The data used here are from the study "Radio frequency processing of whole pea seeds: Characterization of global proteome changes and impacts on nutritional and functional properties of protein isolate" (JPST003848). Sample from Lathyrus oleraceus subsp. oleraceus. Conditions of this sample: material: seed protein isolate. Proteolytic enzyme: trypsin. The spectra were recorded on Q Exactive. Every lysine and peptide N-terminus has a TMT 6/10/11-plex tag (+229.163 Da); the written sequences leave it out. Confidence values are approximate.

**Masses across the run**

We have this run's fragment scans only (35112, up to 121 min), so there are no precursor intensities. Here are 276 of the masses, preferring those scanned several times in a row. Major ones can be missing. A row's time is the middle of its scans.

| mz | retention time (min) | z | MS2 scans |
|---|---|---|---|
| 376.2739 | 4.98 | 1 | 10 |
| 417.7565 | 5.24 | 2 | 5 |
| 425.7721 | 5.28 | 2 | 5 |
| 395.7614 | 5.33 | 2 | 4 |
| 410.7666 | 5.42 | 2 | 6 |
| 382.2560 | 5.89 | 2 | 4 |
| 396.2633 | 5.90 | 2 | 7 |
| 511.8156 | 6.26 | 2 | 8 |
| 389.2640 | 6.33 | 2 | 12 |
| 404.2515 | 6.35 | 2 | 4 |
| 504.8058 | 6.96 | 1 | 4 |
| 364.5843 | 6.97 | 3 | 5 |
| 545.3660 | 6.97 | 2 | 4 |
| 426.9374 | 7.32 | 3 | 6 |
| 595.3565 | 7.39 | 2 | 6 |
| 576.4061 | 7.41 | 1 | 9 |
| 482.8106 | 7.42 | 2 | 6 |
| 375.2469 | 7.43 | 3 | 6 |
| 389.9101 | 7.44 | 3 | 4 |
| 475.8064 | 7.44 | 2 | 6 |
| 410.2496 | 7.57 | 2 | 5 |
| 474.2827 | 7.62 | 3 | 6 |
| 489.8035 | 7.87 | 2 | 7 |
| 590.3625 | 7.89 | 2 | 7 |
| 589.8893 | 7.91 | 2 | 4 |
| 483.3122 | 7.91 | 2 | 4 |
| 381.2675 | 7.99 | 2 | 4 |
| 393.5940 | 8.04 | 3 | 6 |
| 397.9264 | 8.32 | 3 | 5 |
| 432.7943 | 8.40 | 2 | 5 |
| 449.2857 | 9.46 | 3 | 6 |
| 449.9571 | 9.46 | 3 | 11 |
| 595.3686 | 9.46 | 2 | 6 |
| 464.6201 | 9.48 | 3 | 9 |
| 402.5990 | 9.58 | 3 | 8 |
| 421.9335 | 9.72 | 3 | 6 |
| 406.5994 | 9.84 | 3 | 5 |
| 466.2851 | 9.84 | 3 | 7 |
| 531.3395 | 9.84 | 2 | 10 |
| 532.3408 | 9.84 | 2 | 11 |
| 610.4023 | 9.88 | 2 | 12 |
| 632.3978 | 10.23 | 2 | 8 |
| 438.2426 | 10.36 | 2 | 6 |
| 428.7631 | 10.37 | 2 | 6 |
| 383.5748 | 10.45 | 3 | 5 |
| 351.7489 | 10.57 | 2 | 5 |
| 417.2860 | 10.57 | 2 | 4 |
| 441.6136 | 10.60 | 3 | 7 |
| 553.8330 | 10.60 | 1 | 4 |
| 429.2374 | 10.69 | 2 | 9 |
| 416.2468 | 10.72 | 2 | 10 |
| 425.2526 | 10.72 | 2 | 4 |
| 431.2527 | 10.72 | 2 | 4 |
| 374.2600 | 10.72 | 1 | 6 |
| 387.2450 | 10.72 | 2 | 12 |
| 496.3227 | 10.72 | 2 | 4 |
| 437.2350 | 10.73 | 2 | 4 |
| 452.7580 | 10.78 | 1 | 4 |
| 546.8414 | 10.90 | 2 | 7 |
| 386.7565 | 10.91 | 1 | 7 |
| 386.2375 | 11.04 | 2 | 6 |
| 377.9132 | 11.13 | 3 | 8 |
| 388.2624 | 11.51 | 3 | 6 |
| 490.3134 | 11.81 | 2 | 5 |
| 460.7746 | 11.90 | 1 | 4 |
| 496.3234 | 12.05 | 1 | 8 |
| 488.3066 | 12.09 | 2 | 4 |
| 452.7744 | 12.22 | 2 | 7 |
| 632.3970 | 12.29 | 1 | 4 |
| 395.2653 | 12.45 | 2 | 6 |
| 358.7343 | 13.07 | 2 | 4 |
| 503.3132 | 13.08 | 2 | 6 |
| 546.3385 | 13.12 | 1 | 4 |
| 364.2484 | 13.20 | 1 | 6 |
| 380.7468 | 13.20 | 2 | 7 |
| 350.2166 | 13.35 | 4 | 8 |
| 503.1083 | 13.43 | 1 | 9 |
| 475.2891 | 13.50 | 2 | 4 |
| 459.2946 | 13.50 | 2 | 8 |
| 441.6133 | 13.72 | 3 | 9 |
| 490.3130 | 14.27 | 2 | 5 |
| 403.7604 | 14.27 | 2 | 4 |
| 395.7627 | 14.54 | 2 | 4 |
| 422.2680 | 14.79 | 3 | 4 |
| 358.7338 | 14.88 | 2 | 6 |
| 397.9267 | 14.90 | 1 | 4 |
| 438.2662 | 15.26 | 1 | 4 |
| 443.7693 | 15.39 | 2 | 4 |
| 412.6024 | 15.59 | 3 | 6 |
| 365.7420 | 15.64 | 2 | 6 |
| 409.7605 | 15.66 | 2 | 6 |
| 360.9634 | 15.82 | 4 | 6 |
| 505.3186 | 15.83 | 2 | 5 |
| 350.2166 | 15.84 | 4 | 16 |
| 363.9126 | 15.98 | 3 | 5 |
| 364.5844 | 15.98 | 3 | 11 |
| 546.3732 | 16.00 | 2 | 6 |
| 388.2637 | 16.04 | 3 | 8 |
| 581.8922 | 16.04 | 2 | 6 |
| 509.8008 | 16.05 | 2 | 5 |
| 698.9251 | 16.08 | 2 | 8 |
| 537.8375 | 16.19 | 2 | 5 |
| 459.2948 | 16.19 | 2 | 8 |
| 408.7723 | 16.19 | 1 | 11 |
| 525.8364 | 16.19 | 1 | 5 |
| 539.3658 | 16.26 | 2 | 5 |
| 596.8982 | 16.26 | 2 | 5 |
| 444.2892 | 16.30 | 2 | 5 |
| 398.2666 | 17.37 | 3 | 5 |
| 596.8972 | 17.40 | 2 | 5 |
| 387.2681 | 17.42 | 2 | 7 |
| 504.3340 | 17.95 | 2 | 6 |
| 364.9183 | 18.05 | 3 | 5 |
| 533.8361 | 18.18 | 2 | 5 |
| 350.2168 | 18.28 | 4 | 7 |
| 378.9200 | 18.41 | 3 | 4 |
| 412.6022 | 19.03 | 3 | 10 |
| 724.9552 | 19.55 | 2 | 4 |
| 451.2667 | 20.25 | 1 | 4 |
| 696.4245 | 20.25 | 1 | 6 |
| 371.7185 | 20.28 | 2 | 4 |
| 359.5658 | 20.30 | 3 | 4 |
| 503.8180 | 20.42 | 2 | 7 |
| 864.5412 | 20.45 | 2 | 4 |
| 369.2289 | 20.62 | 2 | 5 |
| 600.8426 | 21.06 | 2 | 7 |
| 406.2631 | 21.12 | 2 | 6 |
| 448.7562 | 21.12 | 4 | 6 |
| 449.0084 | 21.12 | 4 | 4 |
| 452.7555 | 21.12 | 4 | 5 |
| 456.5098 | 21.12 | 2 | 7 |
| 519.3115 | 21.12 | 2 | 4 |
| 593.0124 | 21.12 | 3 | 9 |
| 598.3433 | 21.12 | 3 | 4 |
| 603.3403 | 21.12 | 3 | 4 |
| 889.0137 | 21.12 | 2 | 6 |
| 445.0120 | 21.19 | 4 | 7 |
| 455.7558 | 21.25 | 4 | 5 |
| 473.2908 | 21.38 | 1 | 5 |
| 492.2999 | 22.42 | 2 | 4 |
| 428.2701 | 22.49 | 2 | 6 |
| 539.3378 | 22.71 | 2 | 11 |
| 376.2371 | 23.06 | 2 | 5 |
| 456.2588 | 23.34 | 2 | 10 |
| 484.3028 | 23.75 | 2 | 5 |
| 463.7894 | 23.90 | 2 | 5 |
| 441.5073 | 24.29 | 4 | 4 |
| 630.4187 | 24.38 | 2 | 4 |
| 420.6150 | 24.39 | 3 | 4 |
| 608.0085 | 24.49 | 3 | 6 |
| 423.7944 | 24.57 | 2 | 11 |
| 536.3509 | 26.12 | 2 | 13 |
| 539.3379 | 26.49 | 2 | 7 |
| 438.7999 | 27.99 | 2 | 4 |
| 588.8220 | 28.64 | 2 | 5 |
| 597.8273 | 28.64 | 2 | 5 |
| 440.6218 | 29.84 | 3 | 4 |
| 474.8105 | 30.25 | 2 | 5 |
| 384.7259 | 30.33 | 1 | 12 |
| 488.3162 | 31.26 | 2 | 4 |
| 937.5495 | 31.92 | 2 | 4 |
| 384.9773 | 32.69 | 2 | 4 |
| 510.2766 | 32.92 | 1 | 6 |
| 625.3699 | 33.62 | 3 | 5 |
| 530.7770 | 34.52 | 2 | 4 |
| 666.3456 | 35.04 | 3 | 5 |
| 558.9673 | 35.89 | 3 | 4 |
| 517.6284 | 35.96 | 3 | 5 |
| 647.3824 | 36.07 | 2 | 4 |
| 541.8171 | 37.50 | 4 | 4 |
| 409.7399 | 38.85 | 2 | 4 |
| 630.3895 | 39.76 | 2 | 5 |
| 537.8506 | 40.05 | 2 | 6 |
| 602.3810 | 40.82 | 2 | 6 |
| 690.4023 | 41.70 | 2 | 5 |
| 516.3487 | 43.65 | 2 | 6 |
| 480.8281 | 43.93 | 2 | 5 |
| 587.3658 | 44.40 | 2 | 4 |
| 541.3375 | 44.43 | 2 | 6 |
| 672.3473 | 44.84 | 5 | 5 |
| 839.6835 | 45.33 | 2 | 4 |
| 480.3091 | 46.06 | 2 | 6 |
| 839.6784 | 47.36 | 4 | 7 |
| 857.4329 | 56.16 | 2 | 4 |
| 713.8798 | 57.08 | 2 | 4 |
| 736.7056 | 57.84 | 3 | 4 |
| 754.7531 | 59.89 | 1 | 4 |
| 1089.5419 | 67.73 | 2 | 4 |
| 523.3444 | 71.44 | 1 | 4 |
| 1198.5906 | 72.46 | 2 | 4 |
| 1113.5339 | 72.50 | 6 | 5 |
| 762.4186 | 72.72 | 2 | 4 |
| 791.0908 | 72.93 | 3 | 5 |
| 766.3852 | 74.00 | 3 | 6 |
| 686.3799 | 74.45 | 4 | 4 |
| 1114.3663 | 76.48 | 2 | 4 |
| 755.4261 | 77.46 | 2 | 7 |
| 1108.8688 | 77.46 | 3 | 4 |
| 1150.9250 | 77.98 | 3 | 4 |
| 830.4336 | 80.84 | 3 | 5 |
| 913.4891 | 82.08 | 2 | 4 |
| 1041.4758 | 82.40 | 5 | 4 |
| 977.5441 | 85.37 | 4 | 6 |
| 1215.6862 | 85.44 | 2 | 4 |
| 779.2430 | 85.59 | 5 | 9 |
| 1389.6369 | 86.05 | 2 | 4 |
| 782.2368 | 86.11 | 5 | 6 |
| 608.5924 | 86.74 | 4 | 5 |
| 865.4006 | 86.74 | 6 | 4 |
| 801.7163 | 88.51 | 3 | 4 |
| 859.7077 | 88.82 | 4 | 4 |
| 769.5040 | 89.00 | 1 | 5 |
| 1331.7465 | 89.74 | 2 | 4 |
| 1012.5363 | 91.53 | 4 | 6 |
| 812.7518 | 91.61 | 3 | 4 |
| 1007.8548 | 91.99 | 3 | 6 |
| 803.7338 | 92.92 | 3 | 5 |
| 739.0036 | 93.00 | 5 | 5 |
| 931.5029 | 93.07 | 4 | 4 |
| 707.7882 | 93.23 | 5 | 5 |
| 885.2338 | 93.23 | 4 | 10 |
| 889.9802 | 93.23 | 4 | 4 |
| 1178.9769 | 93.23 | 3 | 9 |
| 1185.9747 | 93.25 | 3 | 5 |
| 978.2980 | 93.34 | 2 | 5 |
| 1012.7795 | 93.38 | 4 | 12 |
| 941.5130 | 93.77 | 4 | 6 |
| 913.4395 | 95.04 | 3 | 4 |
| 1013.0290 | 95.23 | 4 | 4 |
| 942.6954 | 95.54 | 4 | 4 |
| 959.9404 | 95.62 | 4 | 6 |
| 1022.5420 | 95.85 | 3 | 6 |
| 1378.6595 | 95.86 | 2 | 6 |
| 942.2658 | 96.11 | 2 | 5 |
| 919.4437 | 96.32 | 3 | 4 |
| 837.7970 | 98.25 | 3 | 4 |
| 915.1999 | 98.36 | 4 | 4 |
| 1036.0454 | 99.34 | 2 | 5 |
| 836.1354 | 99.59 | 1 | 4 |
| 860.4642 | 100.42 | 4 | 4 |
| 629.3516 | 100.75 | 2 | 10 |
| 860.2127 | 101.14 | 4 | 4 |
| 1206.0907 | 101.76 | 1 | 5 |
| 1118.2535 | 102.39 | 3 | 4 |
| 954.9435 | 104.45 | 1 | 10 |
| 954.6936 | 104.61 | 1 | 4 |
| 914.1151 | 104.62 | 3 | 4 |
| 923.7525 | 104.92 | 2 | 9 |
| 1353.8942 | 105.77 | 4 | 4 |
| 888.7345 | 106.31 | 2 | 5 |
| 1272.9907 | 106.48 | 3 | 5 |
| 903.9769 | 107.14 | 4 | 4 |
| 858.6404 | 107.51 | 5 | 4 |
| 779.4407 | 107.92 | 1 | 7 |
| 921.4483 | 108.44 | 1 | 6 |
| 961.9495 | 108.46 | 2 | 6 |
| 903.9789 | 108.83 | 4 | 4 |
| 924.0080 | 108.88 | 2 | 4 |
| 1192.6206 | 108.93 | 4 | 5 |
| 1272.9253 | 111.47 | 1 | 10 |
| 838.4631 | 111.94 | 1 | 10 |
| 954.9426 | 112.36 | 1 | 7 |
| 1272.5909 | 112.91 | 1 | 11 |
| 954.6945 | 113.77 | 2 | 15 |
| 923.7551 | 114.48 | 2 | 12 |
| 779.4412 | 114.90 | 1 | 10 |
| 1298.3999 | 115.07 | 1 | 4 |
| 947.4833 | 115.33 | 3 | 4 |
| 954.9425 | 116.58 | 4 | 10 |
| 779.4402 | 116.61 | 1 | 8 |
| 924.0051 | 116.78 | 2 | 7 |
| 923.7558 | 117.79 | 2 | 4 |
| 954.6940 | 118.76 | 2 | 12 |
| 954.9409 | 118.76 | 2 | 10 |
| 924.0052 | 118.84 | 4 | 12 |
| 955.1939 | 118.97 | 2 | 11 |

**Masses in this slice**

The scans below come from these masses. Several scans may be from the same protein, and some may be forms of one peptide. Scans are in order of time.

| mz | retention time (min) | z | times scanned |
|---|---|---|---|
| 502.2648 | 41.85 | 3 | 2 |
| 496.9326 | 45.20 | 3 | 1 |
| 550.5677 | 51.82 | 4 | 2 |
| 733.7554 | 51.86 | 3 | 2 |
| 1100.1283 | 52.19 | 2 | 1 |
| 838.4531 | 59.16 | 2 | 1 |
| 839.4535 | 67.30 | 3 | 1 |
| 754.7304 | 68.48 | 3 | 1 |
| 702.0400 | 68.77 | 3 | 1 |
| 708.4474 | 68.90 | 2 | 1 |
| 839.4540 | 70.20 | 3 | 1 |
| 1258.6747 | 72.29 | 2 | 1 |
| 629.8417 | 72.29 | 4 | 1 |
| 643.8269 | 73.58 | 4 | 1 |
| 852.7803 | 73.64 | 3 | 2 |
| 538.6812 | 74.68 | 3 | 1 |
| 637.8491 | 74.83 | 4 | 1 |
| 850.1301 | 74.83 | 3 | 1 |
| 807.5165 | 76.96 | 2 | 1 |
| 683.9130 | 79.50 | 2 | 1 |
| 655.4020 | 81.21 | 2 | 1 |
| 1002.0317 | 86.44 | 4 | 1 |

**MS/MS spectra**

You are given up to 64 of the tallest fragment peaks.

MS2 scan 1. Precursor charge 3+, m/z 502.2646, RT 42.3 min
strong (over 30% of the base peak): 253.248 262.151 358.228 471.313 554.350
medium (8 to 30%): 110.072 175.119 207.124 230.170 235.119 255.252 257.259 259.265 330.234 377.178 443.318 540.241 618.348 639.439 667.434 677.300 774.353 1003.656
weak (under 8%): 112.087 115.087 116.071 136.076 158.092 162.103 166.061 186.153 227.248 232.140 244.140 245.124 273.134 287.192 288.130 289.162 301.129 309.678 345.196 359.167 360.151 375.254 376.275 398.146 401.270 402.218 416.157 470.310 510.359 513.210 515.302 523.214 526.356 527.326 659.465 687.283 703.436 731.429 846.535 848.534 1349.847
Rank 1: GALM(+15.99)LPHYN(+0.98)SR (99%)
From: Convicilin (cvc, Q9M3X6)
Assigned peaks: 262.15 [y2], 471.31 [b3], 554.35 [b4-CH4SO], 358.23 [b2], 618.35 [b4], 677.30 [y5], 540.24 [y4], 235.12 [PH internal], 175.12 [y1], 774.35 [y6], 443.32 [a3], 110.07 [immonium H], 377.18 [y3], 230.17 [tag ion], 667.43 [b5-CH4SO], 330.23 [a2], 207.12 [PH-CO internal], 287.19 [b1], 245.12 [y2-NH3], 158.09 [y1-NH3], 301.13 [HY internal], 731.43 [b5], 360.15 [y3-NH3], 136.08 [immonium Y], 244.14 [y2-H2O], 273.13 [HY-CO internal], 416.16 [HYN(+0.98) internal], 703.44 [a5], 513.21 [PHYN(+0.98) internal], 112.09 [immonium R-NH3], 359.17 [y3-H2O], 523.21 [y4-NH3]

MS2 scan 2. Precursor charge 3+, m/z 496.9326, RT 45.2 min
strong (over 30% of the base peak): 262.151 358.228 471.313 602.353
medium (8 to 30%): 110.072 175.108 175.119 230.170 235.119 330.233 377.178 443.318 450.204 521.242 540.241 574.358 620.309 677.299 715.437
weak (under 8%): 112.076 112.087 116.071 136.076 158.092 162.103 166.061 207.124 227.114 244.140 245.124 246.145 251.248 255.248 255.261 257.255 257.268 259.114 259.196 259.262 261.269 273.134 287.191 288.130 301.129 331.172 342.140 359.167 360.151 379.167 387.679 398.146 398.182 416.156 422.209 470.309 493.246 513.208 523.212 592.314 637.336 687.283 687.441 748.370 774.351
Relative to scan 1, the neutral mass is about 16.00 Da lighter. Recurring here: that scan's b2, b3, y1, y2, y3, y4, y5 and y6. Moved by the same mass: that scan's b4 to 602.35, b5 to 715.44.
Rank 1: GALMLPHYN(+0.98)SR (99%)
From: Convicilin (cvc, Q9M3X6)
Assigned peaks: 471.31 [b3], 262.15 [y2], 602.35 [b4], 358.23 [b2], 443.32 [a3], 235.12 [PH internal], 677.30 [y5], 540.24 [y4], 715.44 [b5], 574.36 [a4], 330.23 [a2], 110.07 [immonium H], 377.18 [y3], 175.12 [y1], 230.17 [tag ion], 774.35 [y6], 207.12 [PH-CO internal], 287.19 [b1], 245.12 [y2-NH3], 158.09 [y1-NH3], 301.13 [HY internal], 273.13 [HY-CO internal], 687.44 [a5], 244.14 [y2-H2O], 523.21 [y4-NH3], 360.15 [y3-NH3], 416.16 [HYN(+0.98) internal], 136.08 [immonium Y], 379.17 [y6-NH3 2+], 112.09 [immonium R-NH3], 359.17 [y3-H2O], 259.20 [a1], 387.68 [y6 2+], 513.21 [PHYN(+0.98) internal], 398.18 [PHY internal]

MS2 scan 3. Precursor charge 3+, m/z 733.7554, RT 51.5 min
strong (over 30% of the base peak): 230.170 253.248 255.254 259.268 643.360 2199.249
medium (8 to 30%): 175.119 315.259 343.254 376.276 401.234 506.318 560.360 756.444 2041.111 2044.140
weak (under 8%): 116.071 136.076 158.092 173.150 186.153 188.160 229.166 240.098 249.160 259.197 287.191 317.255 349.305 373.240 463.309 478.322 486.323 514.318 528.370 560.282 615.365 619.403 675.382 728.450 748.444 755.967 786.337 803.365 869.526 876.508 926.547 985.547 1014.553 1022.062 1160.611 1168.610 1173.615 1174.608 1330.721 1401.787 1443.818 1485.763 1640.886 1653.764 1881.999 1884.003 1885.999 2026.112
Rank 1: GNLELLGLKNEQQER (99%)
From: Convicilin (cvc, Q9M3X6)
Assigned peaks: 230.17 [tag ion], 643.36 [b4], 2199.25 [p], 756.44 [b5], 175.12 [y1], 401.23 [b2], 514.32 [b3], 1330.72 [y9], 486.32 [a3], 926.55 [b7], 1443.82 [y10], 560.28 [y4], 869.53 [b6], 615.37 [a4], 1160.61 [y7], 803.37 [y6], 287.19 [b1], 728.45 [a5], 373.24 [a2], 158.09 [y1-NH3], 755.97 [b10 2+], 259.20 [a1], 528.37 [GLK internal], 786.34 [y6-NH3]

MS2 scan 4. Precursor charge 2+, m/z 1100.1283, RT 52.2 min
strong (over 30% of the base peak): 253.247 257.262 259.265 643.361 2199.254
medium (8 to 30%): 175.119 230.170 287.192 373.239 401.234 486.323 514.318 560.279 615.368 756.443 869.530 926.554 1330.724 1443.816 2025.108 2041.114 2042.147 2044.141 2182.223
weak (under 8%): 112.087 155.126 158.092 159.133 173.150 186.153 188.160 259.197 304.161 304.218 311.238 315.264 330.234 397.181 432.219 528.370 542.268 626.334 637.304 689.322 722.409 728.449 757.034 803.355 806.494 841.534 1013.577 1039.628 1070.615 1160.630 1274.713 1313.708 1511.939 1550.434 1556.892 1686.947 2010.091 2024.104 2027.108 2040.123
The same neutral mass as scan 3, at another charge. Recurring here: scan 3's b6, b7, y1, y4, y6, y7, y9 and y10.
Rank 1: GNLELLGLKNEQQER (99%)
From: Convicilin (cvc, Q9M3X6)
Assigned peaks: 2199.25 [p], 643.36 [b4], 230.17 [tag ion], 401.23 [b2], 756.44 [b5], 486.32 [a3], 1330.72 [y9], 514.32 [b3], 175.12 [y1], 1443.82 [y10], 869.53 [b6], 373.24 [a2], 615.37 [a4], 926.55 [b7], 287.19 [b1], 560.28 [y4], 1556.89 [y11], 1160.63 [y7], 542.27 [y4-H2O], 689.32 [y5], 1313.71 [y9-NH3], 803.36 [y6], 722.41 [y10 2+], 728.45 [a5], 259.20 [a1], 432.22 [y3], 1039.63 [b8], 304.16 [y2], 158.09 [y1-NH3], 841.53 [a6], 112.09 [immonium R-NH3], 626.33 [b4-NH3], 528.37 [GLK internal]

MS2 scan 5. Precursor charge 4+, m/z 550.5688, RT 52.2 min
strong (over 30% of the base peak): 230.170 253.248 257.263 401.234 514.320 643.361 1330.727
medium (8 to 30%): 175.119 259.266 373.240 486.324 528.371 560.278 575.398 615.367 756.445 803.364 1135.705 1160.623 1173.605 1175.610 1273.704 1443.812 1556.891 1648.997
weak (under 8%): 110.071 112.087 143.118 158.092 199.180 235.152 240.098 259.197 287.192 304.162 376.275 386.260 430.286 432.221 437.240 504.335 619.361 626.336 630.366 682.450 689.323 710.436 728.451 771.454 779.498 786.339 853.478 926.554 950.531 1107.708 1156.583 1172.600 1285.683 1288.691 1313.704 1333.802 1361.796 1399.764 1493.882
Same neutral mass as scan 3, at another charge. The peaks in common include scan 3's b5, b7, y1, y4, y6, y7, y9 and y10.
Rank 1: GNLELLGLKNEQQER (99%)
From: Convicilin (cvc, Q9M3X6)
Assigned peaks: 643.36 [b4], 1330.73 [y9], 401.23 [b2], 514.32 [b3], 230.17 [tag ion], 486.32 [a3], 756.45 [b5], 1443.81 [y10], 615.37 [a4], 175.12 [y1], 1160.62 [y7], 373.24 [a2], 560.28 [y4], 1556.89 [y11], 1273.70 [y8], 528.37 [GLK internal], 803.36 [y6], 287.19 [b1], 728.45 [a5], 1313.70 [y9-NH3], 158.09 [y1-NH3], 112.09 [immonium R-NH3], 432.22 [y3], 304.16 [y2], 259.20 [a1], 689.32 [y5], 786.34 [y6-NH3], 926.55 [b7], 626.34 [b4-NH3]

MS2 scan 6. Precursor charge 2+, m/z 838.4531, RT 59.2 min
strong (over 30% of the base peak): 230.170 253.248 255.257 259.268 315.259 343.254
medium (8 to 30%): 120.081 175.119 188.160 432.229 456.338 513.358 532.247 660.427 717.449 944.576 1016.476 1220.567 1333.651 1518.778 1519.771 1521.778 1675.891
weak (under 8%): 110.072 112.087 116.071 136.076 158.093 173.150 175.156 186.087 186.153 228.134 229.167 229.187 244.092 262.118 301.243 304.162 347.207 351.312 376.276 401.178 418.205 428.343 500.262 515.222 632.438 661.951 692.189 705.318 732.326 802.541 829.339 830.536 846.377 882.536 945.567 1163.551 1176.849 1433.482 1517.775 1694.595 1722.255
Rank 1: LLGFGINAENNER (50%); else LIGFGINAENNER (50%)
Mass alone cannot separate the I and L versions.
From: Convicilin (cvc, Q9M3X6)
Assigned peaks under the best match: 230.17 [tag ion], 343.25 [b1], 315.26 [a1], 717.45 [b5], 175.12 [y1], 1220.57 [y11], 1675.89 [p], 1333.65 [y12], 513.36 [b3], 532.25 [y4], 456.34 [b2], 944.58 [b7], 660.43 [b4], 120.08 [immonium F], 1016.48 [y9], 802.54 [a6], 428.34 [a2], 158.09 [y1-NH3], 1163.55 [y10], 732.33 [y6], 401.18 [y3-NH3], 418.21 [y3], 846.38 [y7], 632.44 [a4], 830.54 [b6], 515.22 [y4-NH3], 829.34 [y7-NH3], 304.16 [y2], 262.12 [GFG internal], 112.09 [immonium R-NH3]

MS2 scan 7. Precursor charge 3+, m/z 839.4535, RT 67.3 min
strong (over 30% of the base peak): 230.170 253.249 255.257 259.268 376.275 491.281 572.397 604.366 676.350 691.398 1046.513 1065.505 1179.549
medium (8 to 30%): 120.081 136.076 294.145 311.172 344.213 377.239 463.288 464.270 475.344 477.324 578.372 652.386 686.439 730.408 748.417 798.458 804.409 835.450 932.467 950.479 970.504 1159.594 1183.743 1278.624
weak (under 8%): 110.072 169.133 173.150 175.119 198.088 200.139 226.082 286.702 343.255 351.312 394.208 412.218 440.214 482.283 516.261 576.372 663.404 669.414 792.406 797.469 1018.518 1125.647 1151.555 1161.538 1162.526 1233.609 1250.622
Rank 1: NFLSGSDDNVIS(-18.01)QIENPVK (75%); else NFLSGSDDNVISQIE(-18.01)NPVK (15%)
Positional isomers that this scan does not fully resolve.
From: Convicilin (cvc, Q9M3X6)
Assigned peaks under the best match: 376.28 [y1], 572.40 [y3], 230.17 [tag ion], 1179.55 [b9], 604.37 [b3], 1065.51 [b8], 491.28 [b2], 691.40 [b4], 344.21 [b1], 1278.62 [b10], 686.44 [y4], 950.48 [b7], 120.08 [immonium F], 475.34 [y2], 932.47 [b7-H2O], 748.42 [b5], 798.46 [y5-NH3], 463.29 [a2], 835.45 [b6], 311.17 [IS(-18.01)Q internal], 730.41 [b5-H2O], 1250.62 [a10], 1162.53 [b9-NH3], 576.37 [a3], 797.47 [y5-H2O], 1151.56 [a9], 1125.65 [y8], 1161.54 [b9-H2O], 198.09 [S(-18.01)Q internal], 440.21 [S(-18.01)QIE internal], 286.70 [y3 2+], 663.40 [a4]

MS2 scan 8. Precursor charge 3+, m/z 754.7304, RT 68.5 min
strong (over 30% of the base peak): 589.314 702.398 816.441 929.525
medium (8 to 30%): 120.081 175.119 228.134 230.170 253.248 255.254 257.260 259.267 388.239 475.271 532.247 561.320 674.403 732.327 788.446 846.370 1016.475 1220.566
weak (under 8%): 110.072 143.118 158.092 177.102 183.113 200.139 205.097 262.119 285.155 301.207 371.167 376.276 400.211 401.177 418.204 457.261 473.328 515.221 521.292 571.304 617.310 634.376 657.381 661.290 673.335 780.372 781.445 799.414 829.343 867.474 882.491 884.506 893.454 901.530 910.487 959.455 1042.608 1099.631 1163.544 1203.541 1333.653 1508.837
Rank 1: ASSNLNLLGFGINAENNER (99%)
From: Convicilin (cvc, Q9M3X6)
Assigned peaks: 816.44 [b6], 589.31 [b4], 702.40 [b5], 929.53 [b7], 1220.57 [y11], 846.37 [y7], 1016.48 [y9], 120.08 [immonium F], 230.17 [tag ion], 175.12 [y1], 674.40 [a5], 532.25 [y4], 475.27 [b3], 732.33 [y6], 388.24 [b2], 228.13 [NL internal], 788.45 [a6], 561.32 [a4], 661.29 [y5], 301.21 [b1], 829.34 [y7-NH3], 1163.54 [y10], 959.46 [y8], 571.30 [b4-H2O], 799.41 [b6-NH3], 901.53 [a7], 1333.65 [y12], 177.10 [GF-CO internal], 158.09 [y1-NH3], 1099.63 [b9], 262.12 [GFG internal], 515.22 [y4-NH3], 205.10 [GF internal], 1203.54 [y11-NH3], 401.18 [y3-NH3], 457.26 [b3-H2O], 200.14 [NL-CO internal], 418.20 [y3], 285.16 [GIN internal], 1042.61 [b8]

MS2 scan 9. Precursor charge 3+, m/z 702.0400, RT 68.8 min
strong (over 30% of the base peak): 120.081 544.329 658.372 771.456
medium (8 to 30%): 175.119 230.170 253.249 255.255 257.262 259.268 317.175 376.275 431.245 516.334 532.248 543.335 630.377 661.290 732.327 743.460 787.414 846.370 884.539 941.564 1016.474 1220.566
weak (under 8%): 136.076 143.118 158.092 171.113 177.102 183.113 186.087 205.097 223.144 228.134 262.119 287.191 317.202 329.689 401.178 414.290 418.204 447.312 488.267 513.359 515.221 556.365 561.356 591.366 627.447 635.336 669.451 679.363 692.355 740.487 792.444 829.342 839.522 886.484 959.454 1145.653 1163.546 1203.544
Relative to scan 8, the neutral mass is about 158.07 Da lighter. Recurring here: that scan's y4, y5, y6, y7, y8, y9, y10 and y11. Shifted by that mass: scan 8's b3 to 317.20 (b1 here), b4 to 431.25 (b2 here), b5 to 544.33 (b3 here), b6 to 658.37 (b4 here), b7 to 771.46 (b5 here).
Rank 1: SNLNLLGFGINAENNER (99%)
From: Convicilin (cvc, Q9M3X6)
Assigned peaks: 658.37 [b4], 771.46 [b5], 544.33 [b3], 120.08 [immonium F], 431.25 [b2], 846.37 [y7], 230.17 [tag ion], 941.56 [b7], 175.12 [y1], 743.46 [a5], 1016.47 [y9], 532.25 [y4], 1220.57 [y11], 732.33 [y6], 661.29 [y5], 516.33 [a3], 884.54 [b6], 630.38 [a4], 829.34 [y7-NH3], 143.12 [LG-CO internal], 158.09 [y1-NH3], 177.10 [GF-CO internal], 317.20 [b1], 205.10 [GF internal], 186.09 [NA internal], 401.18 [y3-NH3], 1163.55 [y10], 515.22 [y4-NH3], 171.11 [LG internal], 262.12 [GFG internal], 959.45 [y8], 1145.65 [b9], 228.13 [NL internal], 1203.54 [y11-NH3], 418.20 [y3]

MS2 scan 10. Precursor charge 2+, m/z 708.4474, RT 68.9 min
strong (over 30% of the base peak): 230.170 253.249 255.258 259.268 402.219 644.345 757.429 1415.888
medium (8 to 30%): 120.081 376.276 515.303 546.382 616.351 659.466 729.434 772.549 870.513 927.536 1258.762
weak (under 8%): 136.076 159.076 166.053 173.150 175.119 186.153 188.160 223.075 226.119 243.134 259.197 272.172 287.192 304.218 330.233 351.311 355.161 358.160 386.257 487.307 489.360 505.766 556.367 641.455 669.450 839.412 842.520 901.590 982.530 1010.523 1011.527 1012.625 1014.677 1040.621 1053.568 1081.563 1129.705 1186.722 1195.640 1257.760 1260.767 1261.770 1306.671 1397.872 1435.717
Rank 1: GN(+0.98)LELLGLK (99%)
From: Convicilin (cvc, Q9M3X6)
Assigned peaks: 644.35 [b4], 1415.89 [p], 402.22 [b2], 230.17 [tag ion], 757.43 [b5], 546.38 [y3], 376.28 [y1], 927.54 [b7], 870.51 [b6], 659.47 [y4], 616.35 [a4], 729.43 [a5], 515.30 [b3], 772.55 [y5], 489.36 [y2], 330.23 [y4 2+], 287.19 [b1], 1014.68 [y7], 1040.62 [b8], 901.59 [y6], 842.52 [a6], 1012.63 [a8], 487.31 [a3], 259.20 [a1], 641.46 [y4-H2O], 1129.71 [y8], 358.16 [N(+0.98)LE internal]

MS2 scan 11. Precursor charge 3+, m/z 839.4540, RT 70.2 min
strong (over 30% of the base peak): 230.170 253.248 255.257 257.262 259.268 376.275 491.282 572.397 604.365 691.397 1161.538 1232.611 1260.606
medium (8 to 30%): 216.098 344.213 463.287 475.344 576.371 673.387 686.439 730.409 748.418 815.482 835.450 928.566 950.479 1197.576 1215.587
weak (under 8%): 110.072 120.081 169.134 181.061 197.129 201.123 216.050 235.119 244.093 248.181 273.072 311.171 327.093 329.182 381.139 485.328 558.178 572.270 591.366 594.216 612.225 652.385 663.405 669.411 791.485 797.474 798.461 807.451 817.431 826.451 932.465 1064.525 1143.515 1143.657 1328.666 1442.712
Rank 1: NFLSGSDD(-18.01)NVISQIENPVK (85%)
From: Convicilin (cvc, Q9M3X6)
Assigned peaks: 572.40 [y3], 1161.54 [b9], 376.28 [y1], 604.37 [b3], 1232.61 [a10], 1260.61 [b10], 491.28 [b2], 230.17 [tag ion], 691.40 [b4], 686.44 [y4], 815.48 [y5], 216.10 [SQ internal], 344.21 [b1], 748.42 [b5], 475.34 [y2], 835.45 [b6], 463.29 [a2], 950.48 [b7], 730.41 [b5-H2O], 928.57 [y6], 576.37 [a3], 673.39 [b4-H2O], 327.09 [DD(-18.01)N internal], 1143.66 [y8], 197.13 [PV internal], 120.08 [immonium F], 807.45 [a6], 244.09 [EN internal], 797.47 [y5-H2O], 669.41 [y4-NH3], 798.46 [y5-NH3], 169.13 [PV-CO internal], 329.18 [ISQ internal], 311.17 [NPV internal], 201.12 [LS internal], 1442.71 [b12-H2O], 932.47 [b7-H2O], 663.41 [a4]

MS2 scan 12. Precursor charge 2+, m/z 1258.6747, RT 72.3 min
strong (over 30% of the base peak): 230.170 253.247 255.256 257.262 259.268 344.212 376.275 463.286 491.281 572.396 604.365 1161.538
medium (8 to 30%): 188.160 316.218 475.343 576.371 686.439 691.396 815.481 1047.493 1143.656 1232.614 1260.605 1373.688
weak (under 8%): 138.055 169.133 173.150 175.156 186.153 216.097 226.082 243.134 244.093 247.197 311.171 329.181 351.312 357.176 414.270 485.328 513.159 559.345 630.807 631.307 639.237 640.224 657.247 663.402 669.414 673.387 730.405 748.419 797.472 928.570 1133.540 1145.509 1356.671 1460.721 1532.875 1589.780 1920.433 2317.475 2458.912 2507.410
Rank 1: NFLSGSD(-18.01)DNVISQIENPVK (35%); else NFLSGSDD(-18.01)NVISQIENPVK (35%); else NFLSGS(-18.01)DDNVISQIENPVK (20%)
Positional isomers that this scan does not fully resolve.
From: Convicilin (cvc, Q9M3X6)
Assigned peaks under the best match: 230.17 [tag ion], 572.40 [y3], 376.28 [y1], 344.21 [b1], 491.28 [b2], 1161.54 [b9], 604.37 [b3], 463.29 [a2], 1260.61 [b10], 691.40 [b4], 686.44 [y4], 1232.61 [a10], 316.22 [a1], 576.37 [a3], 1047.49 [b8], 815.48 [y5], 1143.66 [y8], 1373.69 [b11], 475.34 [y2], 216.10 [SQ internal], 663.40 [a4], 748.42 [b5], 1460.72 [b12], 928.57 [y6], 673.39 [b4-H2O], 329.18 [ISQ internal], 1133.54 [a9], 730.41 [b5-H2O], 1356.67 [b11-NH3], 669.41 [y4-NH3], 797.47 [y5-H2O], 311.17 [NPV internal], 244.09 [EN internal], 226.08 [EN-H2O internal], 357.18 [IEN internal], 243.13 [IE internal]

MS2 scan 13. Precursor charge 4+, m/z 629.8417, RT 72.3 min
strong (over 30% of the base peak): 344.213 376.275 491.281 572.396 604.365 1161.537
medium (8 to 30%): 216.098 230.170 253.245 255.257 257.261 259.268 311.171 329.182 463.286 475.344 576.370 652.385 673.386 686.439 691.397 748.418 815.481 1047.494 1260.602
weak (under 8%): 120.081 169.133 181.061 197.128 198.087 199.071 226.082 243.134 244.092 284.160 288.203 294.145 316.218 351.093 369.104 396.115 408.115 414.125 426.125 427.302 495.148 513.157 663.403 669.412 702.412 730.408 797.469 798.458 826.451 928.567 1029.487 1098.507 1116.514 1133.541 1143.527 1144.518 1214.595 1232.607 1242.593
Rank 1: NFLSGSD(-18.01)DNVISQIENPVK (35%); else NFLSGSDD(-18.01)NVISQIENPVK (35%); else NFLSGS(-18.01)DDNVISQIENPVK (20%)
Positional isomers that this scan does not fully resolve.
From: Convicilin (cvc, Q9M3X6)
Assigned peaks under the best match: 572.40 [y3], 491.28 [b2], 376.28 [y1], 604.37 [b3], 1161.54 [b9], 344.21 [b1], 230.17 [tag ion], 463.29 [a2], 475.34 [y2], 216.10 [SQ internal], 691.40 [b4], 1260.60 [b10], 686.44 [y4], 815.48 [y5], 748.42 [b5], 1047.49 [b8], 576.37 [a3], 311.17 [NPV internal], 673.39 [b4-H2O], 329.18 [ISQ internal], 169.13 [PV-CO internal], 730.41 [b5-H2O], 1144.52 [b9-NH3], 120.08 [immonium F], 197.13 [PV internal], 1133.54 [a9], 1232.61 [a10], 1242.59 [b10-H2O], 928.57 [y6], 316.22 [a1], 1029.49 [b8-H2O], 243.13 [IE internal], 669.41 [y4-NH3], 226.08 [EN-H2O internal], 244.09 [EN internal], 663.40 [a4], 798.46 [y5-NH3], 414.13 [SD(-18.01)DN internal], 797.47 [y5-H2O], 1143.53 [b9-H2O], 198.09 [SQ-H2O internal]

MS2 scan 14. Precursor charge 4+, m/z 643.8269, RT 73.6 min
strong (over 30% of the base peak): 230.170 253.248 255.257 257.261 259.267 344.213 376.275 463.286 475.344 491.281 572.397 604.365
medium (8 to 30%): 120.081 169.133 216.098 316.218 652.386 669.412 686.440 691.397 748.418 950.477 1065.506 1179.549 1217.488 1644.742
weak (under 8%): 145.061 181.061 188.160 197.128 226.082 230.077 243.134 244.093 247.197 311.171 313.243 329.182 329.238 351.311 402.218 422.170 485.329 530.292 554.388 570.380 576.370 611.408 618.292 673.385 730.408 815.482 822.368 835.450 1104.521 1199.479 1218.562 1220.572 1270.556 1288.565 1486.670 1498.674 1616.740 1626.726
Against scan 11, the neutral mass is about 55.94 Da heavier. Shared peaks include scan 11's b5, b6, b7, y1, y2, y3, y4 and y5. Shifted by that mass: scan 11's b9 to 1217.49.
Rank 1: NFLSGSDDNVISQIENPVK, carrying a calcium ion in place of two protons (+37.947 Da) at an undetermined site (90%)
From: Convicilin (cvc, Q9M3X6)
Assigned peaks: 376.28 [y1], 572.40 [y3], 491.28 [b2], 344.21 [b1], 230.17 [tag ion], 604.37 [b3], 475.34 [y2], 463.29 [a2], 1217.49 [b9], 691.40 [b4], 686.44 [y4], 216.10 [SQ internal], 120.08 [immonium F], 169.13 [PV-CO internal], 748.42 [b5], 1644.74 [b13], 950.48 [b7], 669.41 [y4-NH3], 316.22 [a1], 815.48 [y5], 576.37 [a3], 673.39 [b4-H2O], 835.45 [b6], 730.41 [b5-H2O], 197.13 [PV internal], 1498.67 [b12-H2O], 311.17 [NPV internal], 1199.48 [b9-H2O], 329.18 [ISQ internal], 1616.74 [a13], 1626.73 [b13-H2O], 145.06 [SG internal], 226.08 [EN-H2O internal], 244.09 [EN internal], 554.39 [y3-H2O], 243.13 [IE internal]

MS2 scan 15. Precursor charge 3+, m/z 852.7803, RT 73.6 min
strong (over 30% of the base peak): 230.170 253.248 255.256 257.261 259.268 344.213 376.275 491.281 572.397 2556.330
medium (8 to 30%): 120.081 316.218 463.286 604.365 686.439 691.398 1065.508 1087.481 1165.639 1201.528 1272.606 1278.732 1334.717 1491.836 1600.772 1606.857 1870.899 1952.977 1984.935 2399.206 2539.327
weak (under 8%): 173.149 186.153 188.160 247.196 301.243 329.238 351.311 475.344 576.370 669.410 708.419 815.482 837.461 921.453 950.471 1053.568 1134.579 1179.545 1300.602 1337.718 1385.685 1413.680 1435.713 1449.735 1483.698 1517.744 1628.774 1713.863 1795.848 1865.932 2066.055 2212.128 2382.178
Compared with scan 14, the neutral mass is about 15.96 Da lighter. Shared peaks include that scan's b3, b4, b7, y1, y2, y3, y4 and y5. Shifted by that mass: scan 14's b9 to 1201.53, b13 to 1628.77.
Rank 1: NFLSGSDDNVISQIENPVK and a sodium ion in place of a proton (+21.982 Da), position not fixed by the fragments (90%)
From: Convicilin (cvc, Q9M3X6)
Assigned peaks: 230.17 [tag ion], 344.21 [b1], 376.28 [y1], 2556.33 [p], 491.28 [b2], 572.40 [y3], 463.29 [a2], 604.37 [b3], 1272.61 [a10], 316.22 [a1], 1984.94 [b16], 686.44 [y4], 1087.48 [b8], 1600.77 [a13], 1952.98 [y16], 691.40 [b4], 1606.86 [y12], 1201.53 [b9], 1870.90 [b15], 120.08 [immonium F], 1628.77 [b13], 950.47 [b7], 475.34 [y2], 815.48 [y5], 2066.06 [y17], 576.37 [a3], 669.41 [y4-NH3], 1413.68 [b11], 1385.69 [a11], 1300.60 [b10], 1483.70 [b12-NH3], 1865.93 [y15]

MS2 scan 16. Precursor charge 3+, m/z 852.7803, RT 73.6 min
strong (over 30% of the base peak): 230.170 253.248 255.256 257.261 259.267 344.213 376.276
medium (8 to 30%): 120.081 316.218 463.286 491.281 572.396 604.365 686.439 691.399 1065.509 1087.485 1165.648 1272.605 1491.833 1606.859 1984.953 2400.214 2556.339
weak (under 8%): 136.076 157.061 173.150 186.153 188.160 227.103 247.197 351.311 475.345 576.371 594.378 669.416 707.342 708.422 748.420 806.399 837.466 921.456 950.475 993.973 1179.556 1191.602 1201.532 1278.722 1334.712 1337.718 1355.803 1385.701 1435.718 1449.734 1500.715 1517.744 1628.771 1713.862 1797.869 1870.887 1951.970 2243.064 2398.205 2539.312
Same neutral mass and time as scan 15, whose b9, b13, b15, b16, y2, y3, y4 and y12 are here too. So this is probably the same peptide, though this scan can't settle it alone.
Rank 1: not identified

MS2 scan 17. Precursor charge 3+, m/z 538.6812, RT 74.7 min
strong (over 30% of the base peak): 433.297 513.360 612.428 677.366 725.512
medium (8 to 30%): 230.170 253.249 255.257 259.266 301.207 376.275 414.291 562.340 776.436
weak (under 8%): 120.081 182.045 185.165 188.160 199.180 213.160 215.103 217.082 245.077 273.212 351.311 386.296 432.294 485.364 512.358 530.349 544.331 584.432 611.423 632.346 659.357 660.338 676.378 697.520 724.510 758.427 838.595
Rank 1: AIVVLLVN(+0.98)EGK (99%)
From: Convicilin (cvc, Q9M3X6)
Assigned peaks: 612.43 [b4], 513.36 [b3], 725.51 [b5], 433.30 [y2], 677.37 [y4], 414.29 [b2], 562.34 [y3], 230.17 [tag ion], 301.21 [b1], 376.28 [y1], 776.44 [y5], 386.30 [a2], 838.60 [b6], 584.43 [a4], 485.36 [a3], 217.08 [N(+0.98)E-CO internal], 544.33 [y3-H2O], 660.34 [y4-NH3], 273.21 [a1], 697.52 [a5], 659.36 [y4-H2O], 185.17 [IV-CO internal], 245.08 [N(+0.98)E internal], 758.43 [y5-H2O], 215.10 [VN(+0.98) internal], 213.16 [IV internal]

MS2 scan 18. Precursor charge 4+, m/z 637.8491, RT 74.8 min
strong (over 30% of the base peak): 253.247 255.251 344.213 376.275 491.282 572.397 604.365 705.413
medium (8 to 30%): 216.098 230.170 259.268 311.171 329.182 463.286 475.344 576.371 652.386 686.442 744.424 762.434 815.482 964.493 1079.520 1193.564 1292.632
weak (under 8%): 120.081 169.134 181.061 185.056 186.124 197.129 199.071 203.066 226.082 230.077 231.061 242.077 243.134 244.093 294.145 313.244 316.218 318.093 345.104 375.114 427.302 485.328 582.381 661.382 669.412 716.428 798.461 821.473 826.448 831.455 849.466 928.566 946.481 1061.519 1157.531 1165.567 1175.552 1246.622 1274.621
Rank 1: unknown

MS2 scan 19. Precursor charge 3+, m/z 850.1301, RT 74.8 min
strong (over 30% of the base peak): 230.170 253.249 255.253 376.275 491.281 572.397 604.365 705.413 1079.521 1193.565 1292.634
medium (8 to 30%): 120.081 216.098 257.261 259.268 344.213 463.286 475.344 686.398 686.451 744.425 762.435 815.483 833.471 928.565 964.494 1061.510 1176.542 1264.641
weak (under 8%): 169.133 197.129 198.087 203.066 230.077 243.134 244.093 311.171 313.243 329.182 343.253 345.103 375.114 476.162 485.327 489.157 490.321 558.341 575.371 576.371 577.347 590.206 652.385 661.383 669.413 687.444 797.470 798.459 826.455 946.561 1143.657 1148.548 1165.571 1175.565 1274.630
Rank 1: no reliable match

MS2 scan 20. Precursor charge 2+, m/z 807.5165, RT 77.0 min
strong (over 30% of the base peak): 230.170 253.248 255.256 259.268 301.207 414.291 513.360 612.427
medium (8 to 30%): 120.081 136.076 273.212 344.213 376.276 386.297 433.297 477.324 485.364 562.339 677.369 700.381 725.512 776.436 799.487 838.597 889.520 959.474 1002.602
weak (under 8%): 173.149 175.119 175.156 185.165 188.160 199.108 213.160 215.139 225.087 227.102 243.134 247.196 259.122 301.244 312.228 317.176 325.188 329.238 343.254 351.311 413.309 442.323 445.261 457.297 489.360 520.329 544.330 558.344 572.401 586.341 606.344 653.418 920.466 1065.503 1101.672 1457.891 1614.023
The same neutral mass as scan 17, in a different charge state, but 2 min later. The peaks in common include scan 17's b4, b5, b6, y1, y2, y3, y4 and y5.
Rank 1: AIVVLLVN(+0.98)EGK (99%)
From: Convicilin (cvc, Q9M3X6)
Assigned peaks: 230.17 [tag ion], 513.36 [b3], 414.29 [b2], 301.21 [b1], 612.43 [b4], 376.28 [y1], 725.51 [b5], 562.34 [y3], 433.30 [y2], 273.21 [a1], 386.30 [a2], 776.44 [y5], 677.37 [y4], 838.60 [b6], 485.36 [a3], 889.52 [y6], 1002.60 [y7], 213.16 [IV internal], 1614.02 [p], 1101.67 [y8], 312.23 [IVV internal], 445.26 [y6 2+], 185.17 [IV-CO internal], 544.33 [y3-H2O]

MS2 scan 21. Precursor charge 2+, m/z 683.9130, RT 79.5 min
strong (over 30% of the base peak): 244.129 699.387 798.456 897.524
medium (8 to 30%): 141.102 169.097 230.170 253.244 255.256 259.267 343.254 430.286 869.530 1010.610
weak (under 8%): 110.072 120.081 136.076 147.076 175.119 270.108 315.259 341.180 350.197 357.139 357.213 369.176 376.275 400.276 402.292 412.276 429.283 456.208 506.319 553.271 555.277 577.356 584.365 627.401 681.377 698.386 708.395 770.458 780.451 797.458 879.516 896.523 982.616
Rank 1: LSPGDVVIIPAG (99%)
From: Convicilin (cvc, Q9M3X6)
Assigned peaks: 699.39 [b5], 798.46 [b6], 897.52 [b7], 244.13 [y3], 430.29 [b2], 169.10 [PA internal], 230.17 [tag ion], 343.25 [b1], 141.10 [PA-CO internal], 1010.61 [b8], 869.53 [a7], 315.26 [a1], 270.11 [PGD internal], 402.29 [a2], 770.46 [a6], 369.18 [PGDV internal], 584.37 [b4], 147.08 [y2], 780.45 [b6-H2O], 412.28 [b2-H2O], 357.21 [y4], 982.62 [a8], 681.38 [b5-H2O], 879.52 [b7-H2O], 357.14 [SPGD internal]

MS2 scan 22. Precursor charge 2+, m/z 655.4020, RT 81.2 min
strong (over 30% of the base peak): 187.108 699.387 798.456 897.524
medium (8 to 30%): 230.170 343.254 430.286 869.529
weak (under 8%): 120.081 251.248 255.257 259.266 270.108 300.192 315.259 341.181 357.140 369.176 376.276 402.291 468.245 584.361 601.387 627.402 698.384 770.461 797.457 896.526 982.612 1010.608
Relative to scan 21, the neutral mass is about 57.02 Da lighter. Shared peaks include that scan's b1, b2, b4, b5, b6, b7 and b8. Shifted by that mass: that scan's y3 to 187.11 (y2 here), y4 to 300.19 (y3 here).
Rank 1: LSPGDVVIIPA (99%)
From: Convicilin (cvc, Q9M3X6)
Assigned peaks: 699.39 [b5], 798.46 [b6], 187.11 [y2], 897.52 [b7], 430.29 [b2], 343.25 [b1], 230.17 [tag ion], 869.53 [a7], 1010.61 [b8], 315.26 [a1], 270.11 [PGD internal], 770.46 [a6], 584.36 [b4], 402.29 [a2], 982.61 [a8], 369.18 [PGDV internal], 300.19 [y3], 357.14 [SPGD internal], 468.25 [PGDVV internal]

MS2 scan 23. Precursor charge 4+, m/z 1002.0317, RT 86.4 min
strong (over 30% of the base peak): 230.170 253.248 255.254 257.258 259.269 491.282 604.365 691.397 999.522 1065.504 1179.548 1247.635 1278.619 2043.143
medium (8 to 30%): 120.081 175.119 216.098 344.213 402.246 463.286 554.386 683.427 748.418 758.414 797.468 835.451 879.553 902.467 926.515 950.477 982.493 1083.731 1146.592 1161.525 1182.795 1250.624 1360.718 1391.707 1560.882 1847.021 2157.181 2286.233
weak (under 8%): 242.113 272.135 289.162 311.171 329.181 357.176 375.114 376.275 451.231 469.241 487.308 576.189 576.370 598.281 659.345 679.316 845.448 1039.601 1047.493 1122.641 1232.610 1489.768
Compared with scan 14, this peptide measures about 1432.82 Da heavier. Recurring here: scan 14's b1, b2, b3, b4, b5, b6 and b7.
Rank 1: NFLSGSDDNVISQIENPVKELTFPGSVQEINR (99%)
From: Convicilin (cvc, Q9M3X6)
Assigned peaks: 999.52 [y9], 1278.62 [b10], 1179.55 [b9], 604.37 [b3], 1065.50 [b8], 2043.14 [y16], 230.17 [tag ion], 691.40 [b4], 491.28 [b2], 1247.64 [y11], 950.48 [b7], 1146.59 [y10], 902.47 [y8], 216.10 [SQ internal], 2286.23 [y18], 344.21 [b1], 683.43 [PVKE internal], 748.42 [b5], 835.45 [b6], 1847.02 [y14], 175.12 [y1], 1250.62 [a10], 1360.72 [y12], 463.29 [a2], 402.25 [y3], 982.49 [y9-NH3], 120.08 [immonium F], 1391.71 [b11], 2157.18 [y17], 554.39 [PVK internal], 758.41 [y6], 1047.49 [b8-H2O], 1489.77 [y13], 329.18 [ISQ internal], 576.37 [a3], 598.28 [PGSVQE internal], 487.31 [KE internal], 659.35 [y5], 289.16 [y2], 469.24 [PGSVQ internal], 242.11 [PGS internal], 845.45 [y7], 357.18 [IEN internal], 311.17 [NPV internal], 272.14 [y2-NH3], 375.11 [GSDD internal]

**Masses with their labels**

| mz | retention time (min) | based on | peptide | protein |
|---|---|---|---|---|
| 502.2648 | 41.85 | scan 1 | GALM(+15.99)LPHYN(+0.98)SR | cvc |
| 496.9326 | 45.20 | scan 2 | GALMLPHYN(+0.98)SR | cvc |
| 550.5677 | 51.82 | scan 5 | GNLELLGLKNEQQER | cvc |
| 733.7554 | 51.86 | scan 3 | GNLELLGLKNEQQER | cvc |
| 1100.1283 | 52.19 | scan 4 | GNLELLGLKNEQQER | cvc |
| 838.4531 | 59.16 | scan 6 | LLGFGINAENNER (I or L uncertain) | cvc |
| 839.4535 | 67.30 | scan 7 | NFLSGSDDNVIS(-18.01)QIENPVK (site uncertain) | cvc |
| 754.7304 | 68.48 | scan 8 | ASSNLNLLGFGINAENNER | cvc |
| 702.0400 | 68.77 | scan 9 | SNLNLLGFGINAENNER | cvc |
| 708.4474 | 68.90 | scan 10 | GN(+0.98)LELLGLK | cvc |
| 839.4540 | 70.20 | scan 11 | NFLSGSDD(-18.01)NVISQIENPVK | cvc |
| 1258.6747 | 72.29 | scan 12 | NFLSGSD(-18.01)DNVISQIENPVK (site uncertain) | cvc |
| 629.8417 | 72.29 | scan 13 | NFLSGSD(-18.01)DNVISQIENPVK (site uncertain) | cvc |
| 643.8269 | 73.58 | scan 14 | NFLSGSDDNVISQIENPVK plus a calcium ion in place of two protons (+37.947 Da), site not determined | cvc |
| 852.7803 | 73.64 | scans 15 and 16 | NFLSGSDDNVISQIENPVK + a sodium ion in place of a proton (+21.982 Da) (site open) | cvc |
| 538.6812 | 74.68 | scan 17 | AIVVLLVN(+0.98)EGK | cvc |
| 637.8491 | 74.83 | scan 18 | unknown | - |
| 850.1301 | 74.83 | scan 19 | unknown | - |
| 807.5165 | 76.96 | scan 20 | AIVVLLVN(+0.98)EGK | cvc |
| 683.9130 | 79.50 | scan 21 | LSPGDVVIIPAG | cvc |
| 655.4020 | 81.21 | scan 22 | LSPGDVVIIPA | cvc |
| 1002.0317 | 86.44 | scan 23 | NFLSGSDDNVISQIENPVKELTFPGSVQEINR | cvc |

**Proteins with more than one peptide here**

- Scans 1, 2, 3, 4, 5, 6, 7, 8, 9, 10, 11, 12, 13, 14, 15, 17, 20, 21, 22 and 23: 11 peptides of Convicilin (cvc, Q9M3X6). These scans cover residues 455-491, 508-519 and 526-576 of its 613 residues.